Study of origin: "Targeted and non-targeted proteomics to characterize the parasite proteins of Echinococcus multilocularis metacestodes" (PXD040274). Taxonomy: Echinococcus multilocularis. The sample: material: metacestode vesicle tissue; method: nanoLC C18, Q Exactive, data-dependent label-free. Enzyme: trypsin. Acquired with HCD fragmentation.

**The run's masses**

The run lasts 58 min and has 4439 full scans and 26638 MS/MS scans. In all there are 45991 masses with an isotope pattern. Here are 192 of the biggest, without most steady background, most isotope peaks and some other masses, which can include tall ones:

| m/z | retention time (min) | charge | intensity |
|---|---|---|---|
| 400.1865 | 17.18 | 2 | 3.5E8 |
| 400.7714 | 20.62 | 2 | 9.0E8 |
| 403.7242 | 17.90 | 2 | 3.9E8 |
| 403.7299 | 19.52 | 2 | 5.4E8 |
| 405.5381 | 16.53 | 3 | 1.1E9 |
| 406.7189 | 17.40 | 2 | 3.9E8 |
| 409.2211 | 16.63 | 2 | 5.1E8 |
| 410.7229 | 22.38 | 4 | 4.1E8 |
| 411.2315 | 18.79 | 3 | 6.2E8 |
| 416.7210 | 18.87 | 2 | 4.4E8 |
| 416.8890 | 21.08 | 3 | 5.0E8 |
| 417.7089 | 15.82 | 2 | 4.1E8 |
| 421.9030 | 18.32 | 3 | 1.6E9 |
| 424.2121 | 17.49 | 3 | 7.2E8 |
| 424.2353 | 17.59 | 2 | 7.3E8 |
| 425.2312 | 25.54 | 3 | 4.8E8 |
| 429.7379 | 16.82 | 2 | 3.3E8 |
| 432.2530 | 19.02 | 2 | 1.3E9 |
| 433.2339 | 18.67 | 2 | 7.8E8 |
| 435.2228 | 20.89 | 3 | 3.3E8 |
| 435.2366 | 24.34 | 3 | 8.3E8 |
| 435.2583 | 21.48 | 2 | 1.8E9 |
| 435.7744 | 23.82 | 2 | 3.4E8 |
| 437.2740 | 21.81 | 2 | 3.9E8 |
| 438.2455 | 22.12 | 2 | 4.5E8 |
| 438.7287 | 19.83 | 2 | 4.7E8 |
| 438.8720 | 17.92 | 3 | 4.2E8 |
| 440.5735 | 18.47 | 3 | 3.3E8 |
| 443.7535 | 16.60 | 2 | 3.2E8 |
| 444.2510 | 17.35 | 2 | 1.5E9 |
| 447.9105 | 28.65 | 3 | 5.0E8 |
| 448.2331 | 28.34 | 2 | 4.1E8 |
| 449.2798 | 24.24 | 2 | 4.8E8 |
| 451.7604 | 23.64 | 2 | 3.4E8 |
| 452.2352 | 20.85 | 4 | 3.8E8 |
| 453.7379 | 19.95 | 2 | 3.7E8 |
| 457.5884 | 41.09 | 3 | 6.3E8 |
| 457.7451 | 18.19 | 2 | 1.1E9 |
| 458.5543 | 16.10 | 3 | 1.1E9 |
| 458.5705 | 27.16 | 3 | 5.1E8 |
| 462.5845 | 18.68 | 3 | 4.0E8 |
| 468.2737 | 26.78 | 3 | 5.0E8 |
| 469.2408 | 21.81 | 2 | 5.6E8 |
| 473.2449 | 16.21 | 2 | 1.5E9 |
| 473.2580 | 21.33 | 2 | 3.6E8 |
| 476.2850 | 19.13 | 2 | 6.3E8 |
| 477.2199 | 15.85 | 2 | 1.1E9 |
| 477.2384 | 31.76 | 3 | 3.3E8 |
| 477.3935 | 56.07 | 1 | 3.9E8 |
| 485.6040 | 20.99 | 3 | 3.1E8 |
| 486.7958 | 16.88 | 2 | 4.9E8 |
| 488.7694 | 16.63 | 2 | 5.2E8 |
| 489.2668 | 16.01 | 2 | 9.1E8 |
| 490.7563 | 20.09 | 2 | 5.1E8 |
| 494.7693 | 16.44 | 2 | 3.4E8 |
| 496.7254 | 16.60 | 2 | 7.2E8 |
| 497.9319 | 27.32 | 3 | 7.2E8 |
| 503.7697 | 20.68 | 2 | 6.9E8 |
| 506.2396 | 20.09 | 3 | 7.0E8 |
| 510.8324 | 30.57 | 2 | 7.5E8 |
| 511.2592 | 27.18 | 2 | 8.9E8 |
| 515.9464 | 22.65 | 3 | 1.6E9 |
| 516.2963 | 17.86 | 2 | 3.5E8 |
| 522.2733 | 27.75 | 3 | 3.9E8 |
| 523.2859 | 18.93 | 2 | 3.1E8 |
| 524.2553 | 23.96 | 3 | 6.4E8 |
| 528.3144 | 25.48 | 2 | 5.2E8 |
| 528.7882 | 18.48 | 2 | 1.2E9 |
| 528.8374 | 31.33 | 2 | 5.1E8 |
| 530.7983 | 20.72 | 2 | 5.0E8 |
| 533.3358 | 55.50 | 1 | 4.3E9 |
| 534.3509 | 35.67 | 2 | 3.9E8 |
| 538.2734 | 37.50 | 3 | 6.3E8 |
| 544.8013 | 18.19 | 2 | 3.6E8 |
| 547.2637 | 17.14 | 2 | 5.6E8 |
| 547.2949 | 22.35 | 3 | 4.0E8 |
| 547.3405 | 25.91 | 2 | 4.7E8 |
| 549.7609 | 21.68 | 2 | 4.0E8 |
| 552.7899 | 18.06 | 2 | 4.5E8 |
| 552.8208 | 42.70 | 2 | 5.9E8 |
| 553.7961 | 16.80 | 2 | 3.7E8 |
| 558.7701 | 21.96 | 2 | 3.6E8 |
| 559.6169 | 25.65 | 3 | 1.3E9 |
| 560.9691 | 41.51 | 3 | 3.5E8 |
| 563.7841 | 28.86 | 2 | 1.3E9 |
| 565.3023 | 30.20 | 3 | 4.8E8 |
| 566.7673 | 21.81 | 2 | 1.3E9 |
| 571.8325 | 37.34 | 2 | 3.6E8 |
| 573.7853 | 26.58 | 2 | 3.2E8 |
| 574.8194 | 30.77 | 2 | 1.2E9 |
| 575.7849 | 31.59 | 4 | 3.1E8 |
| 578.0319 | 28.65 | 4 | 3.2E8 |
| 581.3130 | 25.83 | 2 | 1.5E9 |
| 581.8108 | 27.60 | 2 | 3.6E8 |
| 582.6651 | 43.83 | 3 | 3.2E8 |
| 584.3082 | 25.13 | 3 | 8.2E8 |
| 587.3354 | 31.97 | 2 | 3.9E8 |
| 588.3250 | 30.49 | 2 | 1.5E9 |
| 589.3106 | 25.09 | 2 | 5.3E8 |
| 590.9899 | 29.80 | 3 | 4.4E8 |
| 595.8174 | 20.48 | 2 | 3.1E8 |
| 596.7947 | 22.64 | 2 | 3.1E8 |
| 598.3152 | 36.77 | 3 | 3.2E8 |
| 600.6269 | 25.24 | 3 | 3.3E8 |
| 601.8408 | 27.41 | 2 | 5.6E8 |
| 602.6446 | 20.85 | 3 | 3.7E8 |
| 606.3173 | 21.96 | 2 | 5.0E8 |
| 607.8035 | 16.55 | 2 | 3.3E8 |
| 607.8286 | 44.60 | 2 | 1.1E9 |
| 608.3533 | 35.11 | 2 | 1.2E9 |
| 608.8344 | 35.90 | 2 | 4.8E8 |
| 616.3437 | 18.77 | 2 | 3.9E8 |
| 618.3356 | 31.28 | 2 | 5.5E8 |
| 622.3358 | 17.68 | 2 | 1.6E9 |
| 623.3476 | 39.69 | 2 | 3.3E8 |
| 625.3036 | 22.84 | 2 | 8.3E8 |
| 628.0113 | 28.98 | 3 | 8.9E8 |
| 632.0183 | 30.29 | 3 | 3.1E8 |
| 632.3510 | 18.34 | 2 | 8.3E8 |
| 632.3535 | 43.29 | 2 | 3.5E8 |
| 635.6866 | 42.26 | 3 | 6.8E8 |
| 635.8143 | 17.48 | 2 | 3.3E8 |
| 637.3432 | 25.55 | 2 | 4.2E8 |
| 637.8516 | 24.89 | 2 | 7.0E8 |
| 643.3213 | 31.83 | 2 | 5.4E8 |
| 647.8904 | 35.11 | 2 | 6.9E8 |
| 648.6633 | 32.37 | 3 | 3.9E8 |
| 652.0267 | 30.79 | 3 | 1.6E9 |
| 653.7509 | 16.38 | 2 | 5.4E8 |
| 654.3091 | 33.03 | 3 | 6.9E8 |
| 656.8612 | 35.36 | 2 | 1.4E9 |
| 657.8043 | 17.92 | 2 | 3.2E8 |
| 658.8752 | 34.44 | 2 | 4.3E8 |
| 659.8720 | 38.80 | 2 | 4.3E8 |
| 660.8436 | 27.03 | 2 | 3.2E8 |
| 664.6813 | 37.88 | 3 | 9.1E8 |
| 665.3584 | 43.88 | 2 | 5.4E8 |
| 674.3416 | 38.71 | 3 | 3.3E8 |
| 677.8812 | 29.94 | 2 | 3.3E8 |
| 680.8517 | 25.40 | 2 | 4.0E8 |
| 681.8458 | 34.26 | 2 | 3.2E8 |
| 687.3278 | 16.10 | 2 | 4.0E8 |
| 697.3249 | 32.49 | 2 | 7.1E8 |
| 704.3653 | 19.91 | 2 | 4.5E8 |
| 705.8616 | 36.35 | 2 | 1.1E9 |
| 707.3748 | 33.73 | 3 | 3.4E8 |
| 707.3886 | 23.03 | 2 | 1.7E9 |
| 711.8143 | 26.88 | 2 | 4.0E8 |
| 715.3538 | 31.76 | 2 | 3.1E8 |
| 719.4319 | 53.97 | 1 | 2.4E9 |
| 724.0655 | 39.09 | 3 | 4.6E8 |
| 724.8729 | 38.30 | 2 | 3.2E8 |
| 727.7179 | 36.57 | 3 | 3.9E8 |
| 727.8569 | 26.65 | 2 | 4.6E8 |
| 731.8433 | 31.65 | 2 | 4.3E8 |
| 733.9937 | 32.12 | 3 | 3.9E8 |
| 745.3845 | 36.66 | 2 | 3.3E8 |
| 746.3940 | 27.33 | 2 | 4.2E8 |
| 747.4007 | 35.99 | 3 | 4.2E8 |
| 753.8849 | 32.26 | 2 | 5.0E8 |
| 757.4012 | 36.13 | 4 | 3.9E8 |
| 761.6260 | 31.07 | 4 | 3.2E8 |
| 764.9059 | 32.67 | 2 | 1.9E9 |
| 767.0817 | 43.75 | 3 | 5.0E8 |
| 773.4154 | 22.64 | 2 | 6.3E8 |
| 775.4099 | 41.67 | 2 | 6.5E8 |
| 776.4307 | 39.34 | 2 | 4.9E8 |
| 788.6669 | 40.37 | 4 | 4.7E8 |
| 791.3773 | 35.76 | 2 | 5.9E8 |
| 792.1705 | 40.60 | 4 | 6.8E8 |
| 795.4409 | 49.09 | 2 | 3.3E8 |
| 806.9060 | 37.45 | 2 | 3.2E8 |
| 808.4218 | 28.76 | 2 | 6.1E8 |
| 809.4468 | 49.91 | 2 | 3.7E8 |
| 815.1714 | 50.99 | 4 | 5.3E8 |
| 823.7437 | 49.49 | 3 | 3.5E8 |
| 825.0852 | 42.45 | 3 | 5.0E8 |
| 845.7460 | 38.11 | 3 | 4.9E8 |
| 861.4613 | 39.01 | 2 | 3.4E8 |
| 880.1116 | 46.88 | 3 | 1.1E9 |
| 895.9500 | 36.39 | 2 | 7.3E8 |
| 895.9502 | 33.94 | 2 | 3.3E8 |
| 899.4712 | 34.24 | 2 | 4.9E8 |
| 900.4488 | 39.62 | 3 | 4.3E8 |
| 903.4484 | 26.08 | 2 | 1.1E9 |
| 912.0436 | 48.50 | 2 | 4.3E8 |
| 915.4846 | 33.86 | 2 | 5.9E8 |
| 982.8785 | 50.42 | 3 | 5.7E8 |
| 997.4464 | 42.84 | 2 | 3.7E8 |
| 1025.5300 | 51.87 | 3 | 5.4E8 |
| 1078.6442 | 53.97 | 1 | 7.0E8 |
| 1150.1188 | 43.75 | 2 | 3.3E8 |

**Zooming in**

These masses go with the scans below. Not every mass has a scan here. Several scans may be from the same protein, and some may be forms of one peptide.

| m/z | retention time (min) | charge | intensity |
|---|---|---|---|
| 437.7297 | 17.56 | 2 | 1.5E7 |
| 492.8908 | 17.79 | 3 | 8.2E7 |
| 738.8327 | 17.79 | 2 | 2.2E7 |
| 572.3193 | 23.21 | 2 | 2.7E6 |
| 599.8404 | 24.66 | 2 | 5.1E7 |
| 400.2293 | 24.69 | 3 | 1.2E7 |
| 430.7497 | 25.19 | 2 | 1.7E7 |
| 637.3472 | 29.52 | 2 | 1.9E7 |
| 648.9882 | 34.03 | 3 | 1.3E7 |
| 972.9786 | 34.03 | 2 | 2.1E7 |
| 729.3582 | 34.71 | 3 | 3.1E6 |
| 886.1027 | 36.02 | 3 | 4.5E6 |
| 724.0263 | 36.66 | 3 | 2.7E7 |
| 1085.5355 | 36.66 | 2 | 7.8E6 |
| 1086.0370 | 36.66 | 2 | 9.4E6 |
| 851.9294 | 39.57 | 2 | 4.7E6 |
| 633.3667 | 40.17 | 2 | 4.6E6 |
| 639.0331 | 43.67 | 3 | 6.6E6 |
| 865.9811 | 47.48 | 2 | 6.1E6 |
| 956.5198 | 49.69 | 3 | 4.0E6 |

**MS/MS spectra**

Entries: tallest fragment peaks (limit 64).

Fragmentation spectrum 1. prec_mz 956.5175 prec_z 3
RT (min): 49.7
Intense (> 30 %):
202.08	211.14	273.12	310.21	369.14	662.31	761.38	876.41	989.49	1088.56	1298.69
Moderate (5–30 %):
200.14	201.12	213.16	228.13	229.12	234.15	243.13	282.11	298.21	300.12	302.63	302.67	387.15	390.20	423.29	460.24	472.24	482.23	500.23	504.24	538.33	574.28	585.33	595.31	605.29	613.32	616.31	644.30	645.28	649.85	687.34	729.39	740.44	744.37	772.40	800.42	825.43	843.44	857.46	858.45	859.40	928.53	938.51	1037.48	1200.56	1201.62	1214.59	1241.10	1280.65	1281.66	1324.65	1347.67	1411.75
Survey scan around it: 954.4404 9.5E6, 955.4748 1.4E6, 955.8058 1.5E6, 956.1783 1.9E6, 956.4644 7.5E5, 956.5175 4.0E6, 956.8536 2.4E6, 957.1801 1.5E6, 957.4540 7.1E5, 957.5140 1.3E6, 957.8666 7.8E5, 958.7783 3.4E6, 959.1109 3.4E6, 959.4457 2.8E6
Proposed sequence: LALC(cam)TGLAGVPSDSLLPIVIDVGTNNEK picked at isotope +1, probability 0.99
Annotation: internal-SL 201.12 | internal-LP 211.14 | internal-IV 213.16 | internal-AGV 228.13 | internal-ID 229.12 | internal-GTN 273.12 | internal-PSD-18 282.11 | b3 298.21 | internal-PSD 300.12 | internal-PIV 310.21 | internal-PSDS 387.15 | y3 390.20 | internal-LPIV 423.29 | internal-PSDSL 500.23 | y4 504.24 | y5 605.29 | internal-PSDSLL 613.32 | b6 616.31 | y6-18 644.30 | y6-17 645.28 | y12^2 649.85 | y6 662.31 | b7 729.39 | y7 761.38 | b8 800.42 | b9 857.46 | y8 876.41 | b10-18 938.51 | y9 989.49 | y10 1088.56 | y12-17 1281.66 | y12 1298.69 | b14-18 1324.65

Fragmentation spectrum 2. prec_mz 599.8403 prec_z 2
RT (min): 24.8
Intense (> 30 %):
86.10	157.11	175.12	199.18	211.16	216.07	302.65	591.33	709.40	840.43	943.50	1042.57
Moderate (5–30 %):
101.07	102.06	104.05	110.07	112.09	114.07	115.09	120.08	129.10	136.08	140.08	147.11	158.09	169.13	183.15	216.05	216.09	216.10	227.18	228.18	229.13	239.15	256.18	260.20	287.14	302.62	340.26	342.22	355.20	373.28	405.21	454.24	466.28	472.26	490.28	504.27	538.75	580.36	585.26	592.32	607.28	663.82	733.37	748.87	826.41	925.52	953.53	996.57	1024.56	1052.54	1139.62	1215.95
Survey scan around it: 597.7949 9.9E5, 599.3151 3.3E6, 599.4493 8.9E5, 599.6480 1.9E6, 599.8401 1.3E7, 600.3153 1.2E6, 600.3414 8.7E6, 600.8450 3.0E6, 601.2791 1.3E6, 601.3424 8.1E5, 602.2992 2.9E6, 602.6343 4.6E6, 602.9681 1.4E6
Proposed sequence: RVPINEMLAR, probability 0.99
Annotation: imm(L/I) 86.10 | imm(E) 102.06 | imm(M) 104.05 | imm(R-17) 112.09 | y1-18 157.11 | y1-17 158.09 | y1 175.12 | a2 228.18 | y2-17 229.13 | b2-17 239.15 | b2 256.18 | y3-17 342.22 | b6^2 355.20 | y8^2 472.26 | y4 490.28 | b9-17^2 504.27 | b5 580.36 | parent-17^2 591.33 | b6 709.40 | y6 733.37 | b7 840.43 | y8 943.50 | b8 953.53 | a9 996.57 | b9 1024.56 | y9 1042.57

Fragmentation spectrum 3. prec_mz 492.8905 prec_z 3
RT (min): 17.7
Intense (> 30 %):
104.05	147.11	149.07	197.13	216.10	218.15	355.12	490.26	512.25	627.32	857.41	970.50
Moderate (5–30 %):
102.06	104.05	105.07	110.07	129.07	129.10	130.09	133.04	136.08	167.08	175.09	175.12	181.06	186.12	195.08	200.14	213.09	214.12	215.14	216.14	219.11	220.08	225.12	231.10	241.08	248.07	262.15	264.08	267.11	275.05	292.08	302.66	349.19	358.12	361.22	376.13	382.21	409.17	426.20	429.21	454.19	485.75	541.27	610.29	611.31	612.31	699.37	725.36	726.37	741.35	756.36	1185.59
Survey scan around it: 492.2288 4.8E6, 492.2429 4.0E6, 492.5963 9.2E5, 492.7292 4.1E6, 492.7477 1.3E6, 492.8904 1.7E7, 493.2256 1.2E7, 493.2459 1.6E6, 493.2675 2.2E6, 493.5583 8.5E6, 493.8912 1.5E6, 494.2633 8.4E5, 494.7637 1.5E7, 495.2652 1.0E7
Proposed sequence: MC(cam)SQITEHEVSR, probability 0.99
Annotation: imm(E) 102.06 | imm(M) 104.05 | imm(H) 110.07 | imm(C(cam)) 133.04 | y1 175.12 | y2 262.15 | a2 264.08 | b2 292.08 | internal-C(cam)SQ-18 358.12 | y3 361.22 | internal-C(cam)SQ 376.13 | y7^2 429.21 | y8^2 485.75 | y4 490.26 | y9-17^2 541.27 | y5 627.32 | y6 756.36 | y7 857.41 | y8 970.50 | y10 1185.59

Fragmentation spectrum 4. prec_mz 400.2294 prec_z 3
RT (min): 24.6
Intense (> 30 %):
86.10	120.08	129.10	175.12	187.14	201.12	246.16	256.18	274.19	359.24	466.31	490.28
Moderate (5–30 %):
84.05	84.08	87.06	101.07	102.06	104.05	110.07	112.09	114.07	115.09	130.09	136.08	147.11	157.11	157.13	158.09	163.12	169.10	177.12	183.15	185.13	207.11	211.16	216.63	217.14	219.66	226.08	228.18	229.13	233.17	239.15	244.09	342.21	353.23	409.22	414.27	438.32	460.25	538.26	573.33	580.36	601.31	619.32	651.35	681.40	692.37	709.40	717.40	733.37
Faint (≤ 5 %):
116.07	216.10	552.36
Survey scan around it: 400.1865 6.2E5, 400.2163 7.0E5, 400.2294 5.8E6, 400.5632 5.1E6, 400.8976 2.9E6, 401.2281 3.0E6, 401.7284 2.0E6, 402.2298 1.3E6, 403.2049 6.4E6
Same neutral mass as scan 2, in a different charge state and at about the same time. Recurring here: scan 2's b2, b5, b6, y1, y4 and y6.
Proposed sequence: RVPINEMLAR, probability 0.99
Annotation: imm(E-18) 84.05 | imm(L/I) 86.10 | imm(N) 87.06 | imm(E) 102.06 | imm(M) 104.05 | imm(R-17) 112.09 | b2-17^2 120.08 | y1-18 157.11 | internal-LA-28 157.13 | y1-17 158.09 | y1 175.12 | b3^2 177.12 | internal-LA 185.13 | internal-NE-28 216.10 | internal-NE-18 226.08 | a2 228.18 | y2-17 229.13 | b2-17 239.15 | internal-NE 244.09 | y2 246.16 | b2 256.18 | y3-17 342.21 | b3 353.23 | y3 359.24 | a4 438.32 | b4 466.31 | y4 490.28 | a5 552.36 | b5 580.36 | y5-18 601.31 | y5 619.32 | a6 681.40 | b6-17 692.37 | b6 709.40 | y6 733.37

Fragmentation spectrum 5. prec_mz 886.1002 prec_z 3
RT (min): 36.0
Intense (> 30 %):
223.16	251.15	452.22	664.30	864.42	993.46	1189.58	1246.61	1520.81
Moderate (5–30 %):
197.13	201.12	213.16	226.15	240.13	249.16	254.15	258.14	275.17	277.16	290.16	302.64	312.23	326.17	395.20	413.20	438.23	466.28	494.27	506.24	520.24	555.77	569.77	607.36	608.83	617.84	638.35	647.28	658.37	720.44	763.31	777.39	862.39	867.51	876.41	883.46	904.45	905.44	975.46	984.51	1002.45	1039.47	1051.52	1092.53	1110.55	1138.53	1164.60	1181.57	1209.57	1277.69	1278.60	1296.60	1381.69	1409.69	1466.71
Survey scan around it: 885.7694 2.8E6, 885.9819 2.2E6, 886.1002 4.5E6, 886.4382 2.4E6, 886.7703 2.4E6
Proposed sequence: YLYDRC(cam)PAVASIGPVESLPDYNR picked at isotope +1, probability 0.99
Annotation: internal-PV 197.13 | internal-SI 201.12 | internal-VAS-18 240.13 | a2 249.16 | internal-GPV 254.15 | internal-VAS 258.14 | b2 277.16 | internal-PVE 326.17 | internal-PVES 413.20 | y3 452.22 | b8^2 520.24 | b9^2 569.77 | y5-17 647.28 | y5 664.30 | y6 777.39 | y7 864.42 | y8-18 975.46 | y8 993.46 | b8 1039.47 | y9 1092.53 | a9 1110.55 | b9 1138.53 | a10 1181.57 | y10 1189.58 | b10 1209.57 | y11 1246.61 | b11-18 1278.60 | b11 1296.60 | a12 1381.69 | b12 1409.69 | b13 1466.71

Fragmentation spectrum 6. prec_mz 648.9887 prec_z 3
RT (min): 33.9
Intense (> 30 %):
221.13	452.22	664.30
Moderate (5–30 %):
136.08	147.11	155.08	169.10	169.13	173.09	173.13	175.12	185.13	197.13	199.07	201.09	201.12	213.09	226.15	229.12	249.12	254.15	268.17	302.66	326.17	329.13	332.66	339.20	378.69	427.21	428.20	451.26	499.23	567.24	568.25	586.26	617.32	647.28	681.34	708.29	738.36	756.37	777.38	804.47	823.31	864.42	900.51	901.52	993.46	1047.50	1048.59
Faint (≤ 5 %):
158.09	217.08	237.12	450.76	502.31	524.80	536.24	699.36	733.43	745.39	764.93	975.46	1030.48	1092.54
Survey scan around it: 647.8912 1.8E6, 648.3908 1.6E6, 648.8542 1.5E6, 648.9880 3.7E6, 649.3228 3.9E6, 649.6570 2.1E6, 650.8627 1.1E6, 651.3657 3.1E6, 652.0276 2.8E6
Proposed sequence: C(cam)PAVASIGPVESLPDYNR, probability 0.99
Annotation: imm(Y) 136.08 | internal-GP 155.08 | y1-17 158.09 | internal-PA 169.10 | internal-PV-28 169.13 | internal-SI-28 173.13 | y1 175.12 | internal-PV 197.13 | internal-ES-18 199.07 | internal-SI 201.12 | internal-PD 213.09 | internal-ES 217.08 | internal-VE 229.12 | internal-GPV 254.15 | internal-PAV 268.17 | internal-PVE 326.17 | b3 329.13 | y5^2 332.66 | internal-PAVA 339.20 | b4 428.20 | y3 452.22 | b5 499.23 | b6-18 568.25 | b6 586.26 | y5-17 647.28 | y5 664.30 | b7-18 681.34 | b8-18 738.36 | b8 756.37 | y6 777.38 | y7 864.42 | y8 993.46 | y9 1092.54

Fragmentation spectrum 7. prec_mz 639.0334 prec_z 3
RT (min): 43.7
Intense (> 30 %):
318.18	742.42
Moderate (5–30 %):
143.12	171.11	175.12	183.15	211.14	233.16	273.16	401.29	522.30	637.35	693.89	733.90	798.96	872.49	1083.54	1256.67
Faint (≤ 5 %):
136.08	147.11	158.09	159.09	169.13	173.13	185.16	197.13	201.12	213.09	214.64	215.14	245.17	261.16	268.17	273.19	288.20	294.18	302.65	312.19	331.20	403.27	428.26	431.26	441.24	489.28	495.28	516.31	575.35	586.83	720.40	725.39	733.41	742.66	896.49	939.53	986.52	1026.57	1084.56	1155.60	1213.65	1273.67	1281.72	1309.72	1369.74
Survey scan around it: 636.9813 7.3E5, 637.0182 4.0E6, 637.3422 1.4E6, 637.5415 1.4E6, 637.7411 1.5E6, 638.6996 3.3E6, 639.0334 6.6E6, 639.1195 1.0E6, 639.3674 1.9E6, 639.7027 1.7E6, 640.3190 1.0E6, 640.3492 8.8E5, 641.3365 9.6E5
Proposed sequence: GLFIPITESGNIRDLLR picked at isotope +1, probability 0.99
Annotation: a2 143.12 | y1-17 158.09 | b2 171.11 | y1 175.12 | internal-IP-28 183.15 | internal-IT-18 197.13 | internal-IP 211.14 | internal-IT 215.14 | internal-LF-28 233.16 | internal-LF 261.16 | y2 288.20 | internal-PIT-18 294.18 | internal-PIT 312.19 | b3 318.18 | y3 401.29 | a4 403.27 | b4 431.26 | internal-PITE 441.24 | y4 516.31 | y9^2 522.30 | y10^2 586.83 | y11^2 637.35 | y12^2 693.89 | y13-18^2 733.41 | y13-17^2 733.90 | y13^2 742.42 | y14^2 798.96 | y15^2 872.49 | y8-17 939.53 | y9-17 1026.57 | y10-17 1155.60 | y11-17 1256.67 | y12-17 1369.74

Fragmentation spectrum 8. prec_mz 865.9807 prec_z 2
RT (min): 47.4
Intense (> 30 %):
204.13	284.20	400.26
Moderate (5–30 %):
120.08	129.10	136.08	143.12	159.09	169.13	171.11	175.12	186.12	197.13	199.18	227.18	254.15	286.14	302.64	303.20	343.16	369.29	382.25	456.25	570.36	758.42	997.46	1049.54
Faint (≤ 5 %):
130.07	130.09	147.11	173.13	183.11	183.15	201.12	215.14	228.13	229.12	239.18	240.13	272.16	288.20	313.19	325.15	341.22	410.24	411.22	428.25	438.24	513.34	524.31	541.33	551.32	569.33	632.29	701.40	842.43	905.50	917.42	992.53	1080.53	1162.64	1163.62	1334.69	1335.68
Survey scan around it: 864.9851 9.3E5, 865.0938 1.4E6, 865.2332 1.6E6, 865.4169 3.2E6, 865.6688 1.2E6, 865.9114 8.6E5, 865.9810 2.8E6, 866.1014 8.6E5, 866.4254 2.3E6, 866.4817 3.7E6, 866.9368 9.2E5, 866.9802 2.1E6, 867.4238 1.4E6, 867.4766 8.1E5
Proposed sequence: ILGLGDLGSFGMGIPVGK, probability 0.95
Annotation: imm(F) 120.08 | y1-18 129.10 | y1-17 130.09 | internal-LG-28 143.12 | y1 147.11 | internal-PV-28 169.13 | internal-LG 171.11 | y2-18 186.12 | internal-PV 197.13 | a2 199.18 | internal-DL-28 201.12 | y2 204.13 | b2 227.18 | internal-GLG 228.13 | internal-DL 229.12 | internal-PVG 254.15 | b3 284.20 | internal-LGD 286.14 | y3 303.20 | internal-LGLG 341.22 | internal-GLGD 343.16 | y4-18 382.25 | y4 400.26 | y5 513.34 | a6 541.33 | b6-18 551.32 | b6 569.33 | y6 570.36 | y7 701.40 | y8 758.42 | y9 905.50 | y10 992.53 | y11 1049.54 | y12 1162.64 | y14 1334.69

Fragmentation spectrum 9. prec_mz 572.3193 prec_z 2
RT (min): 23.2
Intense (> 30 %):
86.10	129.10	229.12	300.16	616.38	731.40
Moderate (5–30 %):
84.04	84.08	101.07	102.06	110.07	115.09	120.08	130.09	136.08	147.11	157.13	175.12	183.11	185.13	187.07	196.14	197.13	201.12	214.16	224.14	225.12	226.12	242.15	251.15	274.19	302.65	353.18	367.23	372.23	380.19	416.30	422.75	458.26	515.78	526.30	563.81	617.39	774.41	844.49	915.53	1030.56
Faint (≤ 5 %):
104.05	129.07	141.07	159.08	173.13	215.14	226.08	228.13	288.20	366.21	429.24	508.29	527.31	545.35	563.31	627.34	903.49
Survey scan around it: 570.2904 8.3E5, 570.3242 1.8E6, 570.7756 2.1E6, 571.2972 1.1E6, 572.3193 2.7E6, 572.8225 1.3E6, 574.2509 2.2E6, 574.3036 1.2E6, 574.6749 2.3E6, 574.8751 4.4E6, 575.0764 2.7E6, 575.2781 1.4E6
Proposed sequence: IDAIDAEKLR, probability 0.90
Annotation: imm(E-18) 84.04 | imm(K-17) 84.08 | imm(L/I) 86.10 | imm(E) 102.06 | internal-AI-28 157.13 | internal-DA-28 159.08 | y1 175.12 | internal-AI 185.13 | internal-DA 187.07 | a2 201.12 | b2 229.12 | y2 288.20 | b3 300.16 | y6^2 366.21 | y3 416.30 | y7^2 422.75 | y8^2 458.26 | y9^2 515.78 | y4 545.35 | parent-18^2 563.31 | parent-17^2 563.81 | y5 616.38 | y6 731.40 | y7 844.49 | y8 915.53 | y9 1030.56

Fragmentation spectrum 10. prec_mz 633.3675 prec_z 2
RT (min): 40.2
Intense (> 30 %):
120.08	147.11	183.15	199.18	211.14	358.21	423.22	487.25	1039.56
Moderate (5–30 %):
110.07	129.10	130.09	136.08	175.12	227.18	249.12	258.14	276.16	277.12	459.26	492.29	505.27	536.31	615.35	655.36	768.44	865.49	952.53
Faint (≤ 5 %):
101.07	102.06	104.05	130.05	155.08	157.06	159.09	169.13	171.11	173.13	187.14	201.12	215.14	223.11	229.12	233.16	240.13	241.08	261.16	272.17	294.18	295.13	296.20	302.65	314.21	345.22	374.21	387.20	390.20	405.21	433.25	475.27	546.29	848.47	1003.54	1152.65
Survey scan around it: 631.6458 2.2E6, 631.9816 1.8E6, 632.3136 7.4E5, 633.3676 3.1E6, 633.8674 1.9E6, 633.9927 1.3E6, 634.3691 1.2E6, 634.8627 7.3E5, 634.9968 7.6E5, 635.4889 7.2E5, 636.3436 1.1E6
Proposed sequence: LLSSPLYFGLR, probability 0.99
Annotation: imm(F) 120.08 | imm(Y) 136.08 | y1 175.12 | a2 199.18 | b2 227.18 | b3-18 296.20 | b3 314.21 | y3 345.22 | internal-PLY 374.21 | y7^2 433.25 | y4-17 475.27 | y4 492.29 | y5 655.36 | y6 768.44 | y7-17 848.47 | y7 865.49 | y8 952.53 | y9 1039.56 | y10 1152.65

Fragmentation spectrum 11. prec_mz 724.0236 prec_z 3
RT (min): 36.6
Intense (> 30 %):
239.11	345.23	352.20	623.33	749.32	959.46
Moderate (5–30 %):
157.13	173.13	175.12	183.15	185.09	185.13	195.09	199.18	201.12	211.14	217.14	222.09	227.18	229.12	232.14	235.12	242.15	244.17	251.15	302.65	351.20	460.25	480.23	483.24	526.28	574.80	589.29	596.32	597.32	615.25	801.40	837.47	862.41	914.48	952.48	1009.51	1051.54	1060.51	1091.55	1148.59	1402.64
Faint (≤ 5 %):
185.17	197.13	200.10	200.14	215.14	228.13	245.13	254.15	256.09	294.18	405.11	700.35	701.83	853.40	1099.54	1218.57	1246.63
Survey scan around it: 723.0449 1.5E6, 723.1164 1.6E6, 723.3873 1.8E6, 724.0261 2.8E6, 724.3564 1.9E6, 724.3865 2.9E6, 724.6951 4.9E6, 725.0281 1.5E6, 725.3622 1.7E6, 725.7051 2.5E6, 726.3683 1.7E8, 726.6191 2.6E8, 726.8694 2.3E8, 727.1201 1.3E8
Proposed sequence: THLMLQLDGTTPIC(cam)EDIGR, probability 0.99
Annotation: y1 175.12 | internal-PI-28 183.15 | internal-LD-28 201.12 | internal-PI 211.14 | internal-LM-28 217.14 | internal-LD 229.12 | y2 232.14 | b2 239.11 | internal-LQ 242.15 | internal-LM 245.13 | internal-HL 251.15 | y3 345.23 | b3 352.20 | internal-C(cam)ED 405.11 | y4 460.25 | y8^2 480.23 | b4 483.24 | y5 589.29 | b5 596.32 | internal-PIC(cam)ED 615.25 | y6 749.32 | b7 837.47 | y7 862.41 | b8 952.48 | y8 959.46 | b9 1009.51 | y9 1060.51 | y11 1218.57

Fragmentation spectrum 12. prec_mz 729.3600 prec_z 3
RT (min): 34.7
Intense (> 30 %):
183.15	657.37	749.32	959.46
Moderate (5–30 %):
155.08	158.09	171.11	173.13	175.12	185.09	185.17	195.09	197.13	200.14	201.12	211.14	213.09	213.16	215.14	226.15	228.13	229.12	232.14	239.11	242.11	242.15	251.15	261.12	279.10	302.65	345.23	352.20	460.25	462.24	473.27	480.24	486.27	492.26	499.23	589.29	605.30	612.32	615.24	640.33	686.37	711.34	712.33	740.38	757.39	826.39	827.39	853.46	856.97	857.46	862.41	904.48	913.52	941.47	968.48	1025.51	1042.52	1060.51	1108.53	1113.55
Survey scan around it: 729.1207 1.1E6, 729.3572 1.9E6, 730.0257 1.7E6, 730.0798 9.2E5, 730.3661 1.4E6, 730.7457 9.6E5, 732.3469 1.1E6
Compared with scan 11, the neutral mass is about 16.01 Da heavier. Shared peaks include that scan's y3, y4, y5, y6, y7, y8, y8^2 and y9. Shifted by that mass: that scan's b5 to 612.32, b7 to 853.46, b8 to 968.48, b9 to 1025.51.
Proposed sequence: THLM(ox)LQLDGTTPIC(cam)EDIGR, probability 0.99
Annotation: y1-17 158.09 | internal-IG 171.11 | y1 175.12 | internal-PI-28 183.15 | internal-LD-28 201.12 | internal-PI 211.14 | internal-LD 229.12 | y2 232.14 | b2 239.11 | internal-LQ 242.15 | internal-HL 251.15 | internal-LM(ox) 261.12 | y3 345.23 | b3 352.20 | y4 460.25 | y8^2 480.24 | b4 499.23 | y5 589.29 | b11-18^2 605.30 | b5 612.32 | internal-PIC(cam)ED 615.24 | b6 740.38 | y6 749.32 | b7 853.46 | y7 862.41 | y8 959.46 | b8 968.48 | b9 1025.51 | y9 1060.51 | b10-18 1108.53

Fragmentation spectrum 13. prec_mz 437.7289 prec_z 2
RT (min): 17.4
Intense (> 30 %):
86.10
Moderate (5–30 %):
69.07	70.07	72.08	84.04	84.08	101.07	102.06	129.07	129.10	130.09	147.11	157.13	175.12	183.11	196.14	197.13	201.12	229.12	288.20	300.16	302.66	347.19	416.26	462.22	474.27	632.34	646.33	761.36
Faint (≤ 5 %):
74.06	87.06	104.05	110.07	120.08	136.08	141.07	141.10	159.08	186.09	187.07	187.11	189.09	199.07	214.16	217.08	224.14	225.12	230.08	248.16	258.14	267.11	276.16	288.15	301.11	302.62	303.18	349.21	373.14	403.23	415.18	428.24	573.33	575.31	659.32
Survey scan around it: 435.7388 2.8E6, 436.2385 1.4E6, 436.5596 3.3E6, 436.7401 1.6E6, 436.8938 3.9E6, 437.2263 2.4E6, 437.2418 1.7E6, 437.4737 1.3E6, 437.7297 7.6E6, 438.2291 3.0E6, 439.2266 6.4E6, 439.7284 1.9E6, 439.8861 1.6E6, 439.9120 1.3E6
Compared with scan 9, this peptide measures about 269.18 Da lighter. Recurring here: scan 9's b2 and b3. Shifted by that mass, divided by the ion's charge: scan 9's y3 to 147.11 (y1 here), y5 to 347.19 (y3 here), y6 to 462.22 (y4 here), y7 to 575.31 (y5 here), y7^2 to 288.15 (y5^2 here).
Proposed sequence: IDAIDAEK, probability 0.99
Annotation: imm(E-18) 84.04 | imm(K-17) 84.08 | imm(L/I) 86.10 | imm(E) 102.06 | y1-18 129.10 | y1-17 130.09 | y1 147.11 | a2 201.12 | b2 229.12 | y2-18 258.14 | y2 276.16 | y5^2 288.15 | b3 300.16 | y3 347.19 | internal-DAID 415.18 | y4 462.22 | y5 575.31 | y6 646.33 | y7 761.36

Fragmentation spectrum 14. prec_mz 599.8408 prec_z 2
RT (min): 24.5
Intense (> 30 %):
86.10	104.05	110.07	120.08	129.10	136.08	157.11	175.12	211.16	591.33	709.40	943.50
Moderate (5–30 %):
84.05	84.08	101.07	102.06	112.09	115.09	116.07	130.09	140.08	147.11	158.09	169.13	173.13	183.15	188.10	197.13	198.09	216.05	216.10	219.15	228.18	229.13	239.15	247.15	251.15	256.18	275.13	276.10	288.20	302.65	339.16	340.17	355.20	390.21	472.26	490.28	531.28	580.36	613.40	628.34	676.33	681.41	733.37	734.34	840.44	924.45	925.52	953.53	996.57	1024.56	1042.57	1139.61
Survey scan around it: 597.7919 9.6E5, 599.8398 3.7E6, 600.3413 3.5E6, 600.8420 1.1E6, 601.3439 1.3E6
The same neutral mass as scan 4, at another charge and at about the same time. The peaks in common include scan 4's b2, b5, b6, y1, y4 and y6.
Proposed sequence: RVPINEMLAR, probability 0.99
Annotation: imm(E-18) 84.05 | imm(L/I) 86.10 | imm(E) 102.06 | imm(M) 104.05 | imm(R-17) 112.09 | y1-18 157.11 | y1-17 158.09 | internal-VP-28 169.13 | y1 175.12 | internal-VP 197.13 | a2 228.18 | y2-17 229.13 | b2-17 239.15 | b2 256.18 | b6^2 355.20 | y8^2 472.26 | y4 490.28 | b5 580.36 | parent-17^2 591.33 | a6 681.41 | b6 709.40 | y6 733.37 | b7 840.44 | y8 943.50 | b8 953.53 | a9 996.57 | b9 1024.56 | y9 1042.57

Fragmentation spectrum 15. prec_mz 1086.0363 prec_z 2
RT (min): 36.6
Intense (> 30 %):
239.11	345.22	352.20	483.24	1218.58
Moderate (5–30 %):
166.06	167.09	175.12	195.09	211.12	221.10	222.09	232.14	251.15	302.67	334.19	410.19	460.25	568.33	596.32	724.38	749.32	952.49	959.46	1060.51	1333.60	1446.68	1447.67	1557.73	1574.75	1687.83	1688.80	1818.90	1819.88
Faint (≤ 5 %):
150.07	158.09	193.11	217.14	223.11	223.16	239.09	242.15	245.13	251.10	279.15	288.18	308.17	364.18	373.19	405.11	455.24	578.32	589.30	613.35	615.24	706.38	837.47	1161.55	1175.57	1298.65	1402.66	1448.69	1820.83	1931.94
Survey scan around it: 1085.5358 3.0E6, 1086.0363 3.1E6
Proposed sequence: THLMLQLDGTTPIC(cam)EDIGR picked at isotope +1, probability 0.99
Annotation: y1-17 158.09 | y1 175.12 | a2 211.12 | internal-LM-28 217.14 | b2-18 221.10 | internal-HL-28 223.16 | y2 232.14 | b2 239.11 | internal-LQ 242.15 | internal-LM 245.13 | internal-HL 251.15 | b3-18 334.19 | y3 345.22 | b3 352.20 | internal-MLQ 373.19 | internal-C(cam)ED 405.11 | a4 455.24 | y4 460.25 | b4 483.24 | b5-18 578.32 | y5 589.30 | b5 596.32 | internal-PIC(cam)ED 615.24 | b6-18 706.38 | b6 724.38 | y6 749.32 | b7 837.47 | b8 952.49 | y8 959.46 | y9 1060.51 | y10 1161.55 | y11 1218.58 | y12 1333.60 | y13 1446.68 | y14-17 1557.73 | y14 1574.75 | y15 1687.83 | y17 1931.94

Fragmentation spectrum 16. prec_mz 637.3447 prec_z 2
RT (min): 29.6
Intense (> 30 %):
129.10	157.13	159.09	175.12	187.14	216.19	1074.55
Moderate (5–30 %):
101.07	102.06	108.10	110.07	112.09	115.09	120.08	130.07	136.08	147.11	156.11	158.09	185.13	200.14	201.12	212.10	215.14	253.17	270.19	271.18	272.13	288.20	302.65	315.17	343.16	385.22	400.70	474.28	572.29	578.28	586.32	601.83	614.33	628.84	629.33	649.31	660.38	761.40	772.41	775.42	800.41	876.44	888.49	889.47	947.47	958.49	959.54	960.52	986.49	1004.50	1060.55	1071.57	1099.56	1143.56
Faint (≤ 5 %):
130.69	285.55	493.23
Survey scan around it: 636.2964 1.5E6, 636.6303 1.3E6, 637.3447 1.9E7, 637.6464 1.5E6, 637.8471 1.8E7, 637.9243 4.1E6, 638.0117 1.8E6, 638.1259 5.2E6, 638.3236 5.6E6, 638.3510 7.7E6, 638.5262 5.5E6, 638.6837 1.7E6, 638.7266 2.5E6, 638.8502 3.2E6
Proposed sequence: IRDQTWWIR, probability 0.99
Annotation: imm(Q) 101.07 | imm(R-17) 112.09 | y1-17 158.09 | imm(W) 159.09 | y1 175.12 | b2-17 253.17 | b2 270.19 | y2-17 271.18 | y2 288.20 | b3 385.22 | b6^2 400.70 | y3 474.28 | y8-17^2 572.29 | parent-17^2 628.84 | y5 761.40 | a6 772.41 | b6 800.41 | y6 889.47 | a7 958.49 | b7 986.49 | y7 1004.50 | a8 1071.57 | b8 1099.56 | y8-17 1143.56

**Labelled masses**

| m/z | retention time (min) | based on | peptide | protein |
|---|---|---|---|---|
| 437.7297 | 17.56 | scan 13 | IDAIDAEK | Mitochondrial-processing peptidase subunit beta (A0A087VZ00) |
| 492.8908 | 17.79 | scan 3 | MC(cam)SQITEHEVSR | Mitochondrial-processing peptidase subunit beta (A0A087VZ00) |
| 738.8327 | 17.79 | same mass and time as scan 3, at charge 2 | MC(cam)SQITEHEVSR | Mitochondrial-processing peptidase subunit beta (A0A087VZ00) |
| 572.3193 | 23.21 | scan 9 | IDAIDAEKLR | Mitochondrial-processing peptidase subunit beta (A0A087VZ00) |
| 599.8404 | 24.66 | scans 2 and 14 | RVPINEMLAR | Mitochondrial-processing peptidase subunit beta (A0A087VZ00) |
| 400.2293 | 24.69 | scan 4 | RVPINEMLAR | Mitochondrial-processing peptidase subunit beta (A0A087VZ00) |
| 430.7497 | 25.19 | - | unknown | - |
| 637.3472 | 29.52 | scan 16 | IRDQTWWIR | Mitochondrial-processing peptidase subunit beta (A0A087VZ00) |
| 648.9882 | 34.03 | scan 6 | C(cam)PAVASIGPVESLPDYNR | Mitochondrial-processing peptidase subunit beta (A0A087VZ00) |
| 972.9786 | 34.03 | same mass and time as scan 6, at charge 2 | C(cam)PAVASIGPVESLPDYNR | Mitochondrial-processing peptidase subunit beta (A0A087VZ00) |
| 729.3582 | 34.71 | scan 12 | THLM(ox)LQLDGTTPIC(cam)EDIGR | Mitochondrial-processing peptidase subunit beta (A0A087VZ00) |
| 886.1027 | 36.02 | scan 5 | YLYDRC(cam)PAVASIGPVESLPDYNR picked at isotope +1 | Mitochondrial-processing peptidase subunit beta (A0A087VZ00) |
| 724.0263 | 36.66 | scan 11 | THLMLQLDGTTPIC(cam)EDIGR | Mitochondrial-processing peptidase subunit beta (A0A087VZ00) |
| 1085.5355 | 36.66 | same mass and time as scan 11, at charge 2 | THLMLQLDGTTPIC(cam)EDIGR | Mitochondrial-processing peptidase subunit beta (A0A087VZ00) |
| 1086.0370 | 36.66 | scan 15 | THLMLQLDGTTPIC(cam)EDIGR picked at isotope +1 | Mitochondrial-processing peptidase subunit beta (A0A087VZ00) |
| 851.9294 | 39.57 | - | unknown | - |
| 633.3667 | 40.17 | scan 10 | LLSSPLYFGLR | Malic enzyme (A0A068YNF1) |
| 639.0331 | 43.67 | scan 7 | GLFIPITESGNIRDLLR picked at isotope +1 | Malic enzyme (A0A068YNF1) |
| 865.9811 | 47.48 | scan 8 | ILGLGDLGSFGMGIPVGK | Malic enzyme (A0A068YNF1) |
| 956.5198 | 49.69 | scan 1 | LALC(cam)TGLAGVPSDSLLPIVIDVGTNNEK picked at isotope +1 | Malic enzyme (A0A068YNF1) |

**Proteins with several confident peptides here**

- Scans 1, 7, 8 and 10: 4 peptides of Malic enzyme (EmuJ_001145700, A0A068YNF1). These scans cover residues 185-201 and 220-276 of its 643 residues.
- Scans 2, 3, 4, 5, 6, 9, 11, 12, 13, 14, 15 and 16: 8 peptides of Mitochondrial-processing peptidase subunit beta (EmuJ_000113700, A0A087VZ00). These scans cover residues 370-381, 388-406, 414-433 and 439-470 of its 471 residues.